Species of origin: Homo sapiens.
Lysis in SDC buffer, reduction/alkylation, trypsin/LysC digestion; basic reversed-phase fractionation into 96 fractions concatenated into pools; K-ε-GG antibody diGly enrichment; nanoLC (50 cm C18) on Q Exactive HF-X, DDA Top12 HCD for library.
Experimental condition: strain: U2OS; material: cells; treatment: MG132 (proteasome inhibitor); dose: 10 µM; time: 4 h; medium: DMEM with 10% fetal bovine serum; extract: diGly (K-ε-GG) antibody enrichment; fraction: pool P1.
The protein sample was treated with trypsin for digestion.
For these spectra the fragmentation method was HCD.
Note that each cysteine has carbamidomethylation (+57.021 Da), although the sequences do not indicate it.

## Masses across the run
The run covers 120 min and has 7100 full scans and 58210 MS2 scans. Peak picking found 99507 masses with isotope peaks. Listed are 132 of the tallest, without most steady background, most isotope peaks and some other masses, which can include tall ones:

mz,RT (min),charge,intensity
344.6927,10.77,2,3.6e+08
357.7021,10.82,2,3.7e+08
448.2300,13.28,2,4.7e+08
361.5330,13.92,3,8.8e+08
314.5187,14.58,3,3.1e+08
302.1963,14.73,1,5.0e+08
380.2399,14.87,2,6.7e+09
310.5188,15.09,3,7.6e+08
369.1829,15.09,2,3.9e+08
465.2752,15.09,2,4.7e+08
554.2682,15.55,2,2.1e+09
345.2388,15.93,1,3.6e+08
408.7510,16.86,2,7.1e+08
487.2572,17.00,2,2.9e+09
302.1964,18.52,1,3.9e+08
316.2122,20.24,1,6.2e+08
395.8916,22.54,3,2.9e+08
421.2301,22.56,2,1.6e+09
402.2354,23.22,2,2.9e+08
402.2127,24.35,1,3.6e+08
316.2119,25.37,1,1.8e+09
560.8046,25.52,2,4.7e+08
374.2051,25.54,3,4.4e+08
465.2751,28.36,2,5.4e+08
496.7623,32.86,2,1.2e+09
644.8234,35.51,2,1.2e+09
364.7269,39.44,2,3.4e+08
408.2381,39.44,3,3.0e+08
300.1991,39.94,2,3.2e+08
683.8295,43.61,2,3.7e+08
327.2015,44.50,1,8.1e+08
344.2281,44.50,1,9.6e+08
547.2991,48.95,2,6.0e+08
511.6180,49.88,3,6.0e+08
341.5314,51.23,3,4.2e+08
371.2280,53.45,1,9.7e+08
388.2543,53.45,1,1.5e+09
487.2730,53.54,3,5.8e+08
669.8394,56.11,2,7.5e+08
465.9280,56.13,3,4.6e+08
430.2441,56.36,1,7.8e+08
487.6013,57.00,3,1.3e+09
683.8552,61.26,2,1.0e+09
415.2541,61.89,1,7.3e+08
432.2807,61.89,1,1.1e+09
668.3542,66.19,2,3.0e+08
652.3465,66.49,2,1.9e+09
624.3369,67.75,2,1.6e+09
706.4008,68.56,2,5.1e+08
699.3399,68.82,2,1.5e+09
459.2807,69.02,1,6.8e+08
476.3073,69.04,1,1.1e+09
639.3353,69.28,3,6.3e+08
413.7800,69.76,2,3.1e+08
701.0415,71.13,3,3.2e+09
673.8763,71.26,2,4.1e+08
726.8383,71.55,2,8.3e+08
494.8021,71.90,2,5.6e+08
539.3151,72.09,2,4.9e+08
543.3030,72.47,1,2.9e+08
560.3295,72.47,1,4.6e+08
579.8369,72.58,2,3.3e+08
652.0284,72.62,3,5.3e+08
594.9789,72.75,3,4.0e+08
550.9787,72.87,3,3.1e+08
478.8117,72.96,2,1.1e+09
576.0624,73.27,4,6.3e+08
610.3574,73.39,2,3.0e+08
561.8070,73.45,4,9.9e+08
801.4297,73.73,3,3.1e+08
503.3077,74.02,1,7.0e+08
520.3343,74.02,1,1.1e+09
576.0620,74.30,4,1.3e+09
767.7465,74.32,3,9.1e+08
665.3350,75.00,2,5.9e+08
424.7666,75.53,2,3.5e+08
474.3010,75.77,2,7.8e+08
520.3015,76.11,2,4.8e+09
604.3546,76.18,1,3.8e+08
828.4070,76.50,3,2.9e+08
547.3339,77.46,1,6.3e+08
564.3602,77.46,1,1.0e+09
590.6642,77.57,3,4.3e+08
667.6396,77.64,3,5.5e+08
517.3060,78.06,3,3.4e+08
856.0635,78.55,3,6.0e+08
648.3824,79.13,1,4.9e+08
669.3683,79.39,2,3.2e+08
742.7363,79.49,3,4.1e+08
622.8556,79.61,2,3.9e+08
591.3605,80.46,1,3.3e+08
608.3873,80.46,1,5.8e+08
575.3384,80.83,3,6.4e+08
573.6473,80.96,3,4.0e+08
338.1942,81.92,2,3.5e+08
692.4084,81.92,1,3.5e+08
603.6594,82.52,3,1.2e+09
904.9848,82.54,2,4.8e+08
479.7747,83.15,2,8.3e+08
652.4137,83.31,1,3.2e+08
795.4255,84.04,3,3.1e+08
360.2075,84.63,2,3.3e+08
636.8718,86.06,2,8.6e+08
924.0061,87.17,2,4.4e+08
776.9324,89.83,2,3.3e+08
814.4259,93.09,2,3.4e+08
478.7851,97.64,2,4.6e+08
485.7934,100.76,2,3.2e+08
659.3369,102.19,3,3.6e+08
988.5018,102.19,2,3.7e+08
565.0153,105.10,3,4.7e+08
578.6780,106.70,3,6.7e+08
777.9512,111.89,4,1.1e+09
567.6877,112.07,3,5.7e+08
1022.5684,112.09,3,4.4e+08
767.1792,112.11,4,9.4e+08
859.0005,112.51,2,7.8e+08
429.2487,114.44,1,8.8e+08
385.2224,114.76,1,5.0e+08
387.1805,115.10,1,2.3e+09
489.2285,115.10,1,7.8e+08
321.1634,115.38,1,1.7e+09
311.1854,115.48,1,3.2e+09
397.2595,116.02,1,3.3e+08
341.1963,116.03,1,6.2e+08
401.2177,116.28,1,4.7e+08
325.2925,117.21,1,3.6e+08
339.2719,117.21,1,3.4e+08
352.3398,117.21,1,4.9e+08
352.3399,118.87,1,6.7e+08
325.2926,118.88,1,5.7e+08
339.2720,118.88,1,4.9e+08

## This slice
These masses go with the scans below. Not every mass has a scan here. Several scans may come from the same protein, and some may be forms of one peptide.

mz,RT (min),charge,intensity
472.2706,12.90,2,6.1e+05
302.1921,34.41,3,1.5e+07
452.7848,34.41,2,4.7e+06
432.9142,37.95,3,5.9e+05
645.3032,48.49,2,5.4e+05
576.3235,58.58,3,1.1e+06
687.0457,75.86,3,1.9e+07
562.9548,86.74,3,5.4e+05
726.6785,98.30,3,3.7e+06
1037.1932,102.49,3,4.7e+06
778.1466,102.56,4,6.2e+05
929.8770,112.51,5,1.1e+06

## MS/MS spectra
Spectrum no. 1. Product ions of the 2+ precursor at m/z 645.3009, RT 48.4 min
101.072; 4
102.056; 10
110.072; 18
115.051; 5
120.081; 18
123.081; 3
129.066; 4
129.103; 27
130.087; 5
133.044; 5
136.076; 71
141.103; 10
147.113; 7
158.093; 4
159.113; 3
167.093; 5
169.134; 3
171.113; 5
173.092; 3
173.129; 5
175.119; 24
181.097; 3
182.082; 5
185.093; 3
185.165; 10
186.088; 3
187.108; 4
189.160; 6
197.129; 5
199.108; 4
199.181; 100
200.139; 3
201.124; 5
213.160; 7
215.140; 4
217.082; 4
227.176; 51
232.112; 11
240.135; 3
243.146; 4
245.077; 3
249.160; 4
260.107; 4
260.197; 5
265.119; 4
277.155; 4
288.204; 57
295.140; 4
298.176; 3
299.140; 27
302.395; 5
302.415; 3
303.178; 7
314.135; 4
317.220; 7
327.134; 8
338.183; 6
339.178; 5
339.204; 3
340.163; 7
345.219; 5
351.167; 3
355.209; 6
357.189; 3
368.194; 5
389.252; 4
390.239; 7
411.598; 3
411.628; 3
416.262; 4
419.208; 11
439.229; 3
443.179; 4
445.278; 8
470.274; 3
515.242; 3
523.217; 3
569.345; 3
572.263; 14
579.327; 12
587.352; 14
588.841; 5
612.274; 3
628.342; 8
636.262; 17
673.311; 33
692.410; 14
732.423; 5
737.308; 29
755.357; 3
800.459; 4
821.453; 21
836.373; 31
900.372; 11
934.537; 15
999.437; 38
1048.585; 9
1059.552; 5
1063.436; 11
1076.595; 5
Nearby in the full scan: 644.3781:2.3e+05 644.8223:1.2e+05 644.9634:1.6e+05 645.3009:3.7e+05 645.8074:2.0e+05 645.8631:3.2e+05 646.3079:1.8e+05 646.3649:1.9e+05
Peak identities:
175.119  y1 +R
419.208  y3 +PM[Oxidation]
636.262  y5 +GC
737.308  y6 +T
900.372  y7 +Y
1063.436  y8 +Y
227.176  b2 +LI
390.239  b3 +Y
158.093  y1-NH3
355.209  y3-CH4SO
515.242  y4-CH4SO
572.263  y5-CH4SO
673.311  y6-CH4SO
836.373  y7-CH4SO
999.437  y8-CH4SO
523.217  y8-H2O++
199.181  a2
133.044  imm(C(cam))
136.076  imm(Y)
Proposed sequence: LIYYTGCPM[Oxidation]R
How sure: 90%

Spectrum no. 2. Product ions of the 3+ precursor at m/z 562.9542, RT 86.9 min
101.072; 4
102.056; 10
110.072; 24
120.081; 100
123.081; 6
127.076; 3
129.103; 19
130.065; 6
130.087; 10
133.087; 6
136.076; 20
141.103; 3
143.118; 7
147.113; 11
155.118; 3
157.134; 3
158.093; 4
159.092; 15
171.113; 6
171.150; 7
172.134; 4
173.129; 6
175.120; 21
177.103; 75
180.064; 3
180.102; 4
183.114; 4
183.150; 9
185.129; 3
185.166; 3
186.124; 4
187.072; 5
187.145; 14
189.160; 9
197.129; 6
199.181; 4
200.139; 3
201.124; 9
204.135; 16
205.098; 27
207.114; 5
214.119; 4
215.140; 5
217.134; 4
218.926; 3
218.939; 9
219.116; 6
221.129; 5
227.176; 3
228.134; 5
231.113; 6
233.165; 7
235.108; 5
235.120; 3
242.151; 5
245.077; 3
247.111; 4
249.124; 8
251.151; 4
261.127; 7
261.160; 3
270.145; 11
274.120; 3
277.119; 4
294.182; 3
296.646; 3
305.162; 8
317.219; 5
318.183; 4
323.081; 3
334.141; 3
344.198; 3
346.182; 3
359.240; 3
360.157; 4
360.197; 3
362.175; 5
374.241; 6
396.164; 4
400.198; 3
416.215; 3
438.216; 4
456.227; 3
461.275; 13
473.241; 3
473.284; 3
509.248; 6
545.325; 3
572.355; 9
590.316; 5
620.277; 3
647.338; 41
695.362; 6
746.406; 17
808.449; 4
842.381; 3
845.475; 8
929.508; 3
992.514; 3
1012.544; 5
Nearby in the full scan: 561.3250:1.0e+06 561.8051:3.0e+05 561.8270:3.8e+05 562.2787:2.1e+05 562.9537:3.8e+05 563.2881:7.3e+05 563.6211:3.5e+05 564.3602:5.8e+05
Peak identities:
147.113  y1 +K
204.135  y2 +G
317.219  y3 +L
374.241  y4 +G
461.275  y5 +S
590.316  y6 +E
647.338  y7 +G
746.406  y8 +V
845.475  y9 +V
992.514  y10 +M[Oxidation]
205.098  b2 +GF
334.141  b3 +E
842.381  b7
129.103  y1-H2O
130.087  y1-NH3
186.124  y2-H2O
177.103  a2
143.118  GL-CO internal
171.113  GL internal
187.072  GE internal
187.145  TL-CO internal
197.129  TL-H2O internal
215.140  TL internal
219.116  M[Oxidation]V-CO internal
221.129  FT-CO internal
228.134  GLG internal
231.113  FT-H2O internal
247.111  M[Oxidation]V internal
249.124  FT internal
261.127  LM[Oxidation] internal
277.119  FE internal
346.182  M[Oxidation]VV internal
360.197  LM[Oxidation]V internal
362.175  TLM[Oxidation] internal
509.248  FTLM[Oxidation] internal
102.056  imm(E)
120.081  imm(F)
Proposed sequence: GFEFTLM[Oxidation]VVGESGLGK
How sure: 99%

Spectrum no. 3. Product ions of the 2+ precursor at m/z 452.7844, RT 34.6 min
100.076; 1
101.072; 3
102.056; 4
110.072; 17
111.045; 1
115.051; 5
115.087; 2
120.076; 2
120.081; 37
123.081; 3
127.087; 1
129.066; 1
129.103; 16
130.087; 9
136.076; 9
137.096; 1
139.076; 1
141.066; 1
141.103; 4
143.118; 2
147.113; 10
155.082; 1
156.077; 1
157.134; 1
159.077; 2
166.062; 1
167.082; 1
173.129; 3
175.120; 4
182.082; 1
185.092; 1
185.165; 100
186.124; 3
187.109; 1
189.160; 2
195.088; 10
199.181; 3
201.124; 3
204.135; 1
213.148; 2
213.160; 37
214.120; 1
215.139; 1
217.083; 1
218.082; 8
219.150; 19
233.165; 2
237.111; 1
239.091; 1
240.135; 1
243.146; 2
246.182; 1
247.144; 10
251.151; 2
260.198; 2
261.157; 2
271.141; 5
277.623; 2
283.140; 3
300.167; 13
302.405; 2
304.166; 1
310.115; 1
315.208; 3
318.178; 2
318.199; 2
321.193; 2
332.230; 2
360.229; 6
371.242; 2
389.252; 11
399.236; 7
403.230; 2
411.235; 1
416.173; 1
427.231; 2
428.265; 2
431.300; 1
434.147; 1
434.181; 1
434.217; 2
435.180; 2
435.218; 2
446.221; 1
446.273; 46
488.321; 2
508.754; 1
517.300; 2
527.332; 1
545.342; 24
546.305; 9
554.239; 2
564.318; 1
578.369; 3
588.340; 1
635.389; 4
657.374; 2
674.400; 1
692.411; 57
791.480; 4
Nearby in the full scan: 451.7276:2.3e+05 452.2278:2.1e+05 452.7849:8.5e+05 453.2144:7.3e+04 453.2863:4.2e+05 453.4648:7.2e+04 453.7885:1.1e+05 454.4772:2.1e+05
Peak identities:
147.113  y1 +K
389.252  y2 +K[GG]
446.273  y3 +G
545.342  y4 +V
692.411  y5 +F
791.480  y6 +V
213.160  b2 +LV
360.229  b3 +F
129.103  y1-H2O
130.087  y1-NH3
371.242  y2-H2O
428.265  y3-H2O
527.332  y4-H2O
185.165  a2
332.230  a3
219.150  VF-CO internal
247.144  VF internal
300.167  GK[GG] internal
304.166  FVG internal
399.236  VGK[GG] internal
546.305  FVGK[GG] internal
120.081  imm(F)
Proposed sequence: LVFVGK[GG]K
How sure: 95%

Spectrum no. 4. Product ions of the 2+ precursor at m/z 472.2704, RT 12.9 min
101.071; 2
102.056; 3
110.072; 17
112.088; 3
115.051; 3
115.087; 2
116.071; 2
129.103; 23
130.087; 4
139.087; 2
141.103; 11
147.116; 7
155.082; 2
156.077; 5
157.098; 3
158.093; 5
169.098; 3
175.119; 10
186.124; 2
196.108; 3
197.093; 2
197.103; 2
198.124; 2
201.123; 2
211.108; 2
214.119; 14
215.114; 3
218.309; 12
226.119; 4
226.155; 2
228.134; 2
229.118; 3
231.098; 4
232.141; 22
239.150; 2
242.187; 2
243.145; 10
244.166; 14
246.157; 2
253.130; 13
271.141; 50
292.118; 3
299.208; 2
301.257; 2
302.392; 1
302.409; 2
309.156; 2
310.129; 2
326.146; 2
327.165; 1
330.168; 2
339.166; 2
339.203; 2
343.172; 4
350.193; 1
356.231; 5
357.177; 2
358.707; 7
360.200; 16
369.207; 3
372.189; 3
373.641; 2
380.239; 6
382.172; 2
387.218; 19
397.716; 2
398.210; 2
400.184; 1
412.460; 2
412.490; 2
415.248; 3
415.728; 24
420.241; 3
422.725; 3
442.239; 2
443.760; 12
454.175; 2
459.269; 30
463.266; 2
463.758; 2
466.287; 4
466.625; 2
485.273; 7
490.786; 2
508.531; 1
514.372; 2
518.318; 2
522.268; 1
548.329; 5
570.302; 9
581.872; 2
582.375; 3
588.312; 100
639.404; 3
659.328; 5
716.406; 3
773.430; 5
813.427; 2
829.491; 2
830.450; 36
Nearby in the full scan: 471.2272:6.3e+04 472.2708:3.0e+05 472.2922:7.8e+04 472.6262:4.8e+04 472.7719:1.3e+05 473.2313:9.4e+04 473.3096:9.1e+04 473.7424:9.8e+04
Peak identities:
175.119  y1 +R
232.141  y2 +G
360.200  y3 +Q
459.269  y4 +V
588.312  y5 +E
356.231  b3 +KVQ
485.273  b4 +E
158.093  y1-NH3
215.114  y2-NH3
343.172  y3-NH3
442.239  y4-NH3
570.302  y5-H2O
339.203  b3-NH3
463.266  precursor-H2O++
463.758  precursor-NH3++
339.166  VQE-H2O internal
357.177  VQE internal
101.071  imm(Q)
102.056  imm(E)
112.088  imm(R-NH3)
Proposed sequence: KVQEVQGR
How sure: 75%

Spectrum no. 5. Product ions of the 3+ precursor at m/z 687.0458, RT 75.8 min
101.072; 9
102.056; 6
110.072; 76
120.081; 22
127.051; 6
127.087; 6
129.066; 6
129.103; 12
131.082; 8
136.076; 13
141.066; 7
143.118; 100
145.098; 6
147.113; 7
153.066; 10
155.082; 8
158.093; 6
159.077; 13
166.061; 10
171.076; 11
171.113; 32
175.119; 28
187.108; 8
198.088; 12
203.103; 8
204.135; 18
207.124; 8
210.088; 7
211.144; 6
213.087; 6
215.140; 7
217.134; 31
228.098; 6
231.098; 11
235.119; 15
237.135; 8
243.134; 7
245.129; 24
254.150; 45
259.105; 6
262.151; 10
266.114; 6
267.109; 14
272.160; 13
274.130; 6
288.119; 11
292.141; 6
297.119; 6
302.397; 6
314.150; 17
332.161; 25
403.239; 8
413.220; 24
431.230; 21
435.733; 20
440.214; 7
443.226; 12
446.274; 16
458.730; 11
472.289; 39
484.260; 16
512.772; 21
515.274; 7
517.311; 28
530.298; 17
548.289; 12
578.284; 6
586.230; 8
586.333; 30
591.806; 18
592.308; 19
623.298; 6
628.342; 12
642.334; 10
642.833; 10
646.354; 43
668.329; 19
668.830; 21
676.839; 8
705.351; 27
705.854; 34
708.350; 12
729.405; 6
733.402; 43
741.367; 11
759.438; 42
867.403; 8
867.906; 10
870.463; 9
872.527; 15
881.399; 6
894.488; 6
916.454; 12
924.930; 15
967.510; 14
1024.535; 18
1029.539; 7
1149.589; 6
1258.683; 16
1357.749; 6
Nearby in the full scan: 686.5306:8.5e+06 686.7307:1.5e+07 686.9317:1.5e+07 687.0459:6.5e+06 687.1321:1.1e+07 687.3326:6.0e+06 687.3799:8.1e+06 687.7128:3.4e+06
Peak identities:
147.113  y1 +K
204.135  y2 +G
446.274  y3 +K[GG]
517.311  y4 +A
646.354  y5 +E
759.438  y6 +I
872.527  y7 +L
1258.683  y11
1357.749  y12 +V
894.488  y16++
159.077  b2 +AS
272.160  b3 +I
129.103  y1-H2O
187.108  y2-NH3
628.342  y5-H2O
141.066  b2-H2O
254.150  b3-H2O
131.082  a2
259.105  GSN internal
314.150  PFS-H2O internal
332.161  PFS internal
431.230  PFSV internal
443.226  EAK[GG] internal
530.298  PFSVV internal
101.072  imm(Q)
102.056  imm(E)
120.081  imm(F)
Proposed sequence: ASIPFSVVGSNQLIEAK[GG]GK
How sure: 99%

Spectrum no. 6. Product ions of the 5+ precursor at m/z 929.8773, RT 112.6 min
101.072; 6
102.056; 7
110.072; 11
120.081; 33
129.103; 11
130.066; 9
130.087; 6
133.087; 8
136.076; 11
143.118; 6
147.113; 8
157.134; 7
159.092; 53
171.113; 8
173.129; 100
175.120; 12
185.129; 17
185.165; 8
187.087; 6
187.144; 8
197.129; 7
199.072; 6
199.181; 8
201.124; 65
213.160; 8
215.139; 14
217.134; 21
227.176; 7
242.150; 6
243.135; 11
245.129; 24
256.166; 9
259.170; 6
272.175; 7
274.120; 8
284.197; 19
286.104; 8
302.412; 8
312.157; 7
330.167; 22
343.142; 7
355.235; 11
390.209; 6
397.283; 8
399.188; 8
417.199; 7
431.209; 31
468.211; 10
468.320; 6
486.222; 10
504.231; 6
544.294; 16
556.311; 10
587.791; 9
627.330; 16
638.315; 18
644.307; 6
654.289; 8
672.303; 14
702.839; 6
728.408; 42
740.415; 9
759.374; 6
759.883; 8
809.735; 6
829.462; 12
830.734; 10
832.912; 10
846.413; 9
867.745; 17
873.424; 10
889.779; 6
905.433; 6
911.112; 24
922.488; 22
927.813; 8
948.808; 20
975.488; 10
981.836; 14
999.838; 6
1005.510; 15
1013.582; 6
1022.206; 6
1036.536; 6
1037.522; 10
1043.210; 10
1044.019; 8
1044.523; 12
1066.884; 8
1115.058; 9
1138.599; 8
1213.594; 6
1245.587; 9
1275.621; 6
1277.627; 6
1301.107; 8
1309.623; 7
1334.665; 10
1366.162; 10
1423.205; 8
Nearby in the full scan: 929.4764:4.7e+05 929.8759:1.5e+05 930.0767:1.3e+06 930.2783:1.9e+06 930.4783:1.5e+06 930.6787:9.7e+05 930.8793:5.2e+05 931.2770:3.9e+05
Peak identities:
175.120  y1 +R
390.209  y3 +TN
728.408  y6 +PQL
922.488  y8 +GH
1037.522  y9 +D
587.791  y10++ +H
1275.621  y11 +T
638.315  y11++
702.839  y12++ +E
759.374  y13++ +L
832.912  y14++ +F
975.488  y16++ +WV
1044.019  y17++ +H
1115.058  y19++ +AA
1245.587  y21++ +NM[Oxidation]
830.734  y21+++
1309.623  y22++ +Q
873.424  y22+++
1366.162  y23++ +L
911.112  y23+++
948.808  y24+++ +I
981.836  y25+++ +V
1005.510  y26+++ +A
1043.210  y27+++ +L
1066.884  y28+++ +A
201.124  b2 +SL
330.167  b3 +E
417.199  b4 +S
504.231  b5 +S
1213.594  y21-CH4SO++
1277.627  y22-CH4SO++
1301.107  y22-NH3++
312.157  b3-H2O
399.188  b4-H2O
486.222  b5-H2O
672.303  b6-H2O
173.129  a2
143.118  AV-CO internal
157.134  LA-CO internal
171.113  AV internal
185.129  LA internal
185.165  VI-CO internal
187.144  LT-CO internal
197.129  LT-H2O internal
199.181  IL-CO internal
213.160  VI internal
215.139  LT internal
217.134  PF-CO internal
227.176  IL internal
242.150  LQ internal
243.135  LE internal
245.129  PF internal
256.166  ALA internal
274.120  SW internal
284.197  LAV internal
355.235  ILQ internal
397.283  LAVI internal
431.209  WPF internal
544.294  PFWL internal
101.072  imm(Q)
102.056  imm(E)
110.072  imm(H)
120.081  imm(F)
159.092  imm(W)
759.883  y13++ 13C
1044.523  y17++ 13C
Proposed sequence: SLESSWPFWLTLALAVILQNM[Oxidation]AAHWVFLETHDGHPQLTNR
How sure: 99%

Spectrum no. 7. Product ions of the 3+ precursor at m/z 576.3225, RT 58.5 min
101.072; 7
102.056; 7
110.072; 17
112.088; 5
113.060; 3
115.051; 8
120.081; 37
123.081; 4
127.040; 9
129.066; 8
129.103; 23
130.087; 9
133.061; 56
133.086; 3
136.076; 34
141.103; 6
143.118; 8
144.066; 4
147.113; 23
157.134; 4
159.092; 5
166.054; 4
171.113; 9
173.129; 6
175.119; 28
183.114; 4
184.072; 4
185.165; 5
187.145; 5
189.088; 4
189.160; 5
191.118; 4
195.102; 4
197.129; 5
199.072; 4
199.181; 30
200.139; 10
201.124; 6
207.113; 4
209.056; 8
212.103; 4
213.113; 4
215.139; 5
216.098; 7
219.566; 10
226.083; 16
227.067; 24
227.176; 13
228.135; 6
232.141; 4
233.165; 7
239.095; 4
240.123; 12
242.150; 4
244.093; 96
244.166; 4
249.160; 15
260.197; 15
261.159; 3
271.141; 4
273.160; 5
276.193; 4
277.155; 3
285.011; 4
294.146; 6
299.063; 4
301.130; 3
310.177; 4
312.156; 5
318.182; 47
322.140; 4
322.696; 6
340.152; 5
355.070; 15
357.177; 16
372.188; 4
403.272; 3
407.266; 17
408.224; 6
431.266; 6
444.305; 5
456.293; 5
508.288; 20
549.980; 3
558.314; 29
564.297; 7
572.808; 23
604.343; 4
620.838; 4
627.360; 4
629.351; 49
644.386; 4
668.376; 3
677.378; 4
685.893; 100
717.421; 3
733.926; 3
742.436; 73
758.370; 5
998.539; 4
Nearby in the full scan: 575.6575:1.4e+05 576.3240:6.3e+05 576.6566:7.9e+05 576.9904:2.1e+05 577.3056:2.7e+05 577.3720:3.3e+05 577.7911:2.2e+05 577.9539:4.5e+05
Peak identities:
175.119  y1 +R
444.305  y3 +LR
644.386  y5 +AE
322.696  y5++
508.288  y7++ +K[GG]E
572.808  y8++ +E
629.351  y9++ +L
685.893  y10++ +L
742.436  y11++ +I
244.093  b2 +DQ
357.177  b3 +I
627.360  y5-NH3
998.539  y7-NH3
564.297  y8-NH3++
620.838  y9-NH3++
677.378  y10-NH3++
733.926  y11-NH3++
226.083  b2-H2O
227.067  b2-NH3
340.152  b3-NH3
216.098  a2
199.181  IL-CO internal
227.176  IL internal
242.150  QI internal
372.188  EK[GG] internal
101.072  imm(Q)
102.056  imm(E)
112.088  imm(R-NH3)
Proposed sequence: DQILLEK[GG]EAELRR
How sure: 99%

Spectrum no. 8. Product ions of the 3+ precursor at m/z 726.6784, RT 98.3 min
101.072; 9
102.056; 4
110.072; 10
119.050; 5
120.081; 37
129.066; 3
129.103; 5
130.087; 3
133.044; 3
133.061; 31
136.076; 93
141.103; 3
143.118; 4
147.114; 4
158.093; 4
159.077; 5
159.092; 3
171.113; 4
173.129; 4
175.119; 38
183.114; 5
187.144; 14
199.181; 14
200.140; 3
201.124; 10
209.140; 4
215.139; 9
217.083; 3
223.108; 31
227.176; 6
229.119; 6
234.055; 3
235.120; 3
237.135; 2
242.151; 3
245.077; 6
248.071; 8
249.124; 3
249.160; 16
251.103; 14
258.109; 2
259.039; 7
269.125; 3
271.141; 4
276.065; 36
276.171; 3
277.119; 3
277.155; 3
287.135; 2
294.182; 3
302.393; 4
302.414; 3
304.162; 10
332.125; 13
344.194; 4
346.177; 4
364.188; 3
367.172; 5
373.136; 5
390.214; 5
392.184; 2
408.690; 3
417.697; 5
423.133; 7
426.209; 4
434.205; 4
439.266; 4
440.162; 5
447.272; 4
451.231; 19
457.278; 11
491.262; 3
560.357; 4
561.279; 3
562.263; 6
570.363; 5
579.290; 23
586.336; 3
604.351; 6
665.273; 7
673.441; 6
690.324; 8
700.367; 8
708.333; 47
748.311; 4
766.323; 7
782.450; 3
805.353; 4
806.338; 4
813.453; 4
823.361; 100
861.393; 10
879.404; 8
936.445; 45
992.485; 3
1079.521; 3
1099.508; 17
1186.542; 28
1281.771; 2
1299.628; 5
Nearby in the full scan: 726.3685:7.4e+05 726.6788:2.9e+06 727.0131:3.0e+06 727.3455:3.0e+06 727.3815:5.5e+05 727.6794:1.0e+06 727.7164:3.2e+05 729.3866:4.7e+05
Peak identities:
175.119  y1 +R
304.162  y2 +E
451.231  y3 +F
579.290  y4 +Q
708.333  y5 +E
823.361  y6 +D
936.445  y7 +I
1099.508  y8 +Y
1186.542  y9 +S
1299.628  y10 +I
276.065  b2 +DC
423.133  b3 +F
665.273  b4 +K[GG]
766.323  b5 +T
879.404  b6 +I
992.485  b7 +I
1079.521  b8 +S
158.093  y1-NH3
287.135  y2-NH3
434.205  y3-NH3
561.279  y4-H2O
562.263  y4-NH3
690.324  y5-H2O
805.353  y6-H2O
806.338  y6-NH3
748.311  b5-H2O
861.393  b6-H2O
248.071  a2
173.129  IS-CO internal
183.114  IS-H2O internal
187.144  TI-CO internal
199.181  II-CO internal
201.124  IS internal
215.139  TI internal
217.083  DE-CO internal
223.108  SY-CO internal
227.176  II internal
229.119  ID internal
245.077  DE internal
249.124  FE-CO internal
249.160  YI-CO internal
251.103  SY internal
258.109  EQ internal
277.119  FE internal
277.155  YI internal
344.194  K[GG]T internal
346.177  ISY-H2O internal
364.188  ISY internal
373.136  DEQ internal
390.214  FK[GG] internal
392.184  YID internal
439.266  K[GG]TI-H2O internal
457.278  K[GG]TI internal
491.262  FK[GG]T internal
570.363  K[GG]TII internal
604.351  FK[GG]TI internal
101.072  imm(Q)
102.056  imm(E)
120.081  imm(F)
133.044  imm(C(cam))
136.076  imm(Y)
Proposed sequence: DCFK[GG]TIISYIDEQFER
How sure: 99%

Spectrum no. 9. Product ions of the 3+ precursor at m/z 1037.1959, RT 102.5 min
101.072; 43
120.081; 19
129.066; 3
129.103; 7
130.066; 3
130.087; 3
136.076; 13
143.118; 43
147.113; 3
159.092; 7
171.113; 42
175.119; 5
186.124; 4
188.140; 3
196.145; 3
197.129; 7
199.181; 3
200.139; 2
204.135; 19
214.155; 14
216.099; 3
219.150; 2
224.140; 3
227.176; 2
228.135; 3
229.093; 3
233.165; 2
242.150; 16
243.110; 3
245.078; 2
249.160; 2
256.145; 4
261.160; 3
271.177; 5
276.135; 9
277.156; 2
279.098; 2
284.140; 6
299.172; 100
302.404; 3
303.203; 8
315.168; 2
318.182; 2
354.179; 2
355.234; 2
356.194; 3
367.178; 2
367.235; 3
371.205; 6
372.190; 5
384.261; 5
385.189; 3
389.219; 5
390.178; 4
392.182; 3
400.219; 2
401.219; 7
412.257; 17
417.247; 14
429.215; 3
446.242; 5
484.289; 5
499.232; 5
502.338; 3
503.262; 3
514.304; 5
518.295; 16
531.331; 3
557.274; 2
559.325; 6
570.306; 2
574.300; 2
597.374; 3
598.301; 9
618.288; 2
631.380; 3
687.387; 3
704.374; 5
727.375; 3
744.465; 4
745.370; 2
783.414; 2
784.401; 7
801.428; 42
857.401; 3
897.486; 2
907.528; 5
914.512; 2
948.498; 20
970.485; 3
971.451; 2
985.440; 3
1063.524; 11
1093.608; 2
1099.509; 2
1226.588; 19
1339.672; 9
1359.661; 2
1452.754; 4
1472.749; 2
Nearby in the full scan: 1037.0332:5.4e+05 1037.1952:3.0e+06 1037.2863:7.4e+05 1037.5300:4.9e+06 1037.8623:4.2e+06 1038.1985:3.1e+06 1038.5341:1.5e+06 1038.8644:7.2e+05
Peak identities:
147.113  y1 +K
204.135  y2 +G
303.203  y3 +V
417.247  y4 +N
518.295  y5 +T
704.374  y6 +W
401.219  y7++ +P
948.498  y8 +F
1063.524  y9 +D
1226.588  y10 +Y
1339.672  y11 +L
1452.754  y12 +L
171.113  b2 +GI
299.172  b3 +Q
412.257  b4 +I
559.325  b5 +F
687.387  b6 +Q
801.428  b7 +N
914.512  b8 +L
129.103  y1-H2O
130.087  y1-NH3
186.124  y2-H2O
400.219  y4-NH3
783.414  b7-H2O
784.401  b7-NH3
897.486  b8-NH3
143.118  a2
271.177  a3
384.261  a4
531.331  a5
199.181  LL-CO internal
200.139  NL-CO internal
214.155  IQ-CO internal
216.099  TN internal
227.176  LL internal
228.135  NL internal
233.165  IF-CO internal
242.150  IQ internal
243.110  QN internal
245.078  DE internal
249.160  LY-CO internal
256.145  PW-CO internal
261.160  IF internal
276.135  FQ internal
277.156  LY internal
279.098  YD internal
284.140  PW internal
315.168  TNV internal
354.179  EK[GG]-H2O internal
355.234  IQI internal
356.194  QNL internal
367.178  PWT-H2O internal
371.205  K[GG]Q internal
372.190  EK[GG] internal
385.189  PWT internal
389.219  QIF internal
390.178  FQN internal
392.182  LYD internal
484.289  K[GG]QL internal
499.232  PWTN internal
503.262  IFQN internal
597.374  K[GG]QLL internal
598.301  PWTNV internal
101.072  imm(Q)
120.081  imm(F)
136.076  imm(Y)
159.092  imm(W)
Proposed sequence: GIQIFQNLDEEK[GG]QLLYDFPWTNVGK
How sure: 99%

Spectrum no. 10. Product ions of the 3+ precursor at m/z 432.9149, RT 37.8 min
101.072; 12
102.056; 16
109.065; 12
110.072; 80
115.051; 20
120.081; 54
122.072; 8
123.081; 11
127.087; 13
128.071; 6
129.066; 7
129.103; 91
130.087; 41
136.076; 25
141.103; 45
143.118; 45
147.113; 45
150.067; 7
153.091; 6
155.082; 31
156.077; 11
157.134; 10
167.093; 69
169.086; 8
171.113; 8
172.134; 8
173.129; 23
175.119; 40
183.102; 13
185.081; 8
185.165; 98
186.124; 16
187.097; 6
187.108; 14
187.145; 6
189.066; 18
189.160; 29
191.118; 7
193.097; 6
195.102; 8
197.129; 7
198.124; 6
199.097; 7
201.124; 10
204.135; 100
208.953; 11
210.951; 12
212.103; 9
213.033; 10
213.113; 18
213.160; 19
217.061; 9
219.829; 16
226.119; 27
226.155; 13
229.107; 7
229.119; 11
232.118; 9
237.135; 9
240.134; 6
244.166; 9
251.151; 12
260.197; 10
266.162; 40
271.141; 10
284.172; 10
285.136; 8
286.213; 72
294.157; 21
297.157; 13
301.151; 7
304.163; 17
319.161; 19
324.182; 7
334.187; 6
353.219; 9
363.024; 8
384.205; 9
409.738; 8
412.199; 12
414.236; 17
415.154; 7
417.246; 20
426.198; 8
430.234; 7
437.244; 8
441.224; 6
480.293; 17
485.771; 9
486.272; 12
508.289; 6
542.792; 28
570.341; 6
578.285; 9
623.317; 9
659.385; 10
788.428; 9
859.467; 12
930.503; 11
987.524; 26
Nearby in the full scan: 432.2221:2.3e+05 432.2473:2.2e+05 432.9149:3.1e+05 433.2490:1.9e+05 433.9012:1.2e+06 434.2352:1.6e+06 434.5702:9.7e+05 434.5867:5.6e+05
Peak identities:
175.119  y1 +R
304.163  y2 +E
417.246  y3 +I
659.385  y4 +K[GG]
788.428  y5 +E
859.467  y6 +A
430.234  y6++
930.503  y7 +A
987.524  y8 +G
542.792  y9++ +P
213.160  b2 +VI
185.165  a2
102.056  imm(E)
Proposed sequence: VIPGAAEK[GG]IER
How sure: 99%

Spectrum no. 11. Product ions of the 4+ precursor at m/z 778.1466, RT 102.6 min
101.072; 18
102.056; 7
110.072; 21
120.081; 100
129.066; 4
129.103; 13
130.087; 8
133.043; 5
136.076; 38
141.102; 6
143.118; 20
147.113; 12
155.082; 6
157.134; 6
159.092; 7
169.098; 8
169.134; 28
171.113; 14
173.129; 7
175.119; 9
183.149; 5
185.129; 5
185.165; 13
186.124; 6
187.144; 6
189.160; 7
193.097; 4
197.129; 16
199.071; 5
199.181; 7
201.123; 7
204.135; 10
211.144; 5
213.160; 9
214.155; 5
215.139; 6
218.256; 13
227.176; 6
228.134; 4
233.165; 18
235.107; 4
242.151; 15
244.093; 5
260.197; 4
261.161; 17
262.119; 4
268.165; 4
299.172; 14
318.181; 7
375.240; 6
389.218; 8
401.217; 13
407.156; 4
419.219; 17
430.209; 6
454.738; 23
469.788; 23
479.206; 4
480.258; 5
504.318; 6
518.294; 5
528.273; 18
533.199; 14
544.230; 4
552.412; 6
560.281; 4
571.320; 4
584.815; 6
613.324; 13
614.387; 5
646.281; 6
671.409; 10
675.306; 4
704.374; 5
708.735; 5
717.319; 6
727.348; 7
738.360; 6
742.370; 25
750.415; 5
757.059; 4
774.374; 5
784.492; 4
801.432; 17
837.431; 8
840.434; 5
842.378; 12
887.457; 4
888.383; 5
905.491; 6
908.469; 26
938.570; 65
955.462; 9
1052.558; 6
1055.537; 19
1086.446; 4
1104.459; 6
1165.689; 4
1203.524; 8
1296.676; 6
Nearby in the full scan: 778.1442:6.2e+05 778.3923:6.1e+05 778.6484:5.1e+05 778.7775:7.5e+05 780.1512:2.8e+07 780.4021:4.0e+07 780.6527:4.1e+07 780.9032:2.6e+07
Same neutral mass as scan 9, in a different charge state and at about the same time. Shared peaks include scan 9's b2, b3, b7, y1, y2, y5, y6 and y7++.
Peak identities:
147.113  y1 +K
204.135  y2 +G
518.294  y5 +TNV
704.374  y6 +W
401.217  y7++ +P
171.113  b2 +GI
299.172  b3 +Q
801.432  b7
129.103  y1-H2O
130.087  y1-NH3
186.124  y2-H2O
143.118  a2
389.218  QIF internal
101.072  imm(Q)
102.056  imm(E)
120.081  imm(F)
136.076  imm(Y)
159.092  imm(W)
Proposed sequence: GIQIFQNLDEEK[GG]QLLYDFPWTNVGK
How sure: 90%

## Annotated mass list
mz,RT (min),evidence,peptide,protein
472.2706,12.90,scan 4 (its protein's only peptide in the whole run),KVQEVQGR (uncertain),"TTN, if the peptide is right (rests on one peptide)"
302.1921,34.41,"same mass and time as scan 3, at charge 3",LVFVGK[GG]K,FRMD6
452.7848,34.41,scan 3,LVFVGK[GG]K,FRMD6
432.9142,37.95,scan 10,VIPGAAEK[GG]IER,SEPTIN2
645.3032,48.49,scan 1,LIYYTGCPM[Oxidation]R,FRMD6
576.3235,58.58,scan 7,DQILLEK[GG]EAELRR,SEPTIN2
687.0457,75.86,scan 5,ASIPFSVVGSNQLIEAK[GG]GK,SEPTIN2
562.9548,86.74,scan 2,GFEFTLM[Oxidation]VVGESGLGK,SEPTIN2 (or a close relative)
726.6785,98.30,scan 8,DCFK[GG]TIISYIDEQFER,SEPTIN2
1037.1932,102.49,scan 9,GIQIFQNLDEEK[GG]QLLYDFPWTNVGK,FRMD6
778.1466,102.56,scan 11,GIQIFQNLDEEK[GG]QLLYDFPWTNVGK,FRMD6
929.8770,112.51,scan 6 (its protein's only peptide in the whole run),SLESSWPFWLTLALAVILQNM[Oxidation]AAHWVFLETHDGHPQLTNR,STRA6 (rests on one peptide)

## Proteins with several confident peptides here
- Scans 1, 3, 9 and 11: 3 peptides of FERM domain-containing protein 6 (FRMD6, Q96NE9). These scans cover residues 255-286 and 300-309 of its 622 residues.
- Scans 2, 5, 7, 8 and 10: 5 peptides of Septin-2 (SEPTIN2, Q15019). These scans cover residues 35-50, 67-77, 113-128, 233-251 and 319-331 of its 361 residues. 1 of the peptides could also come from a close relative.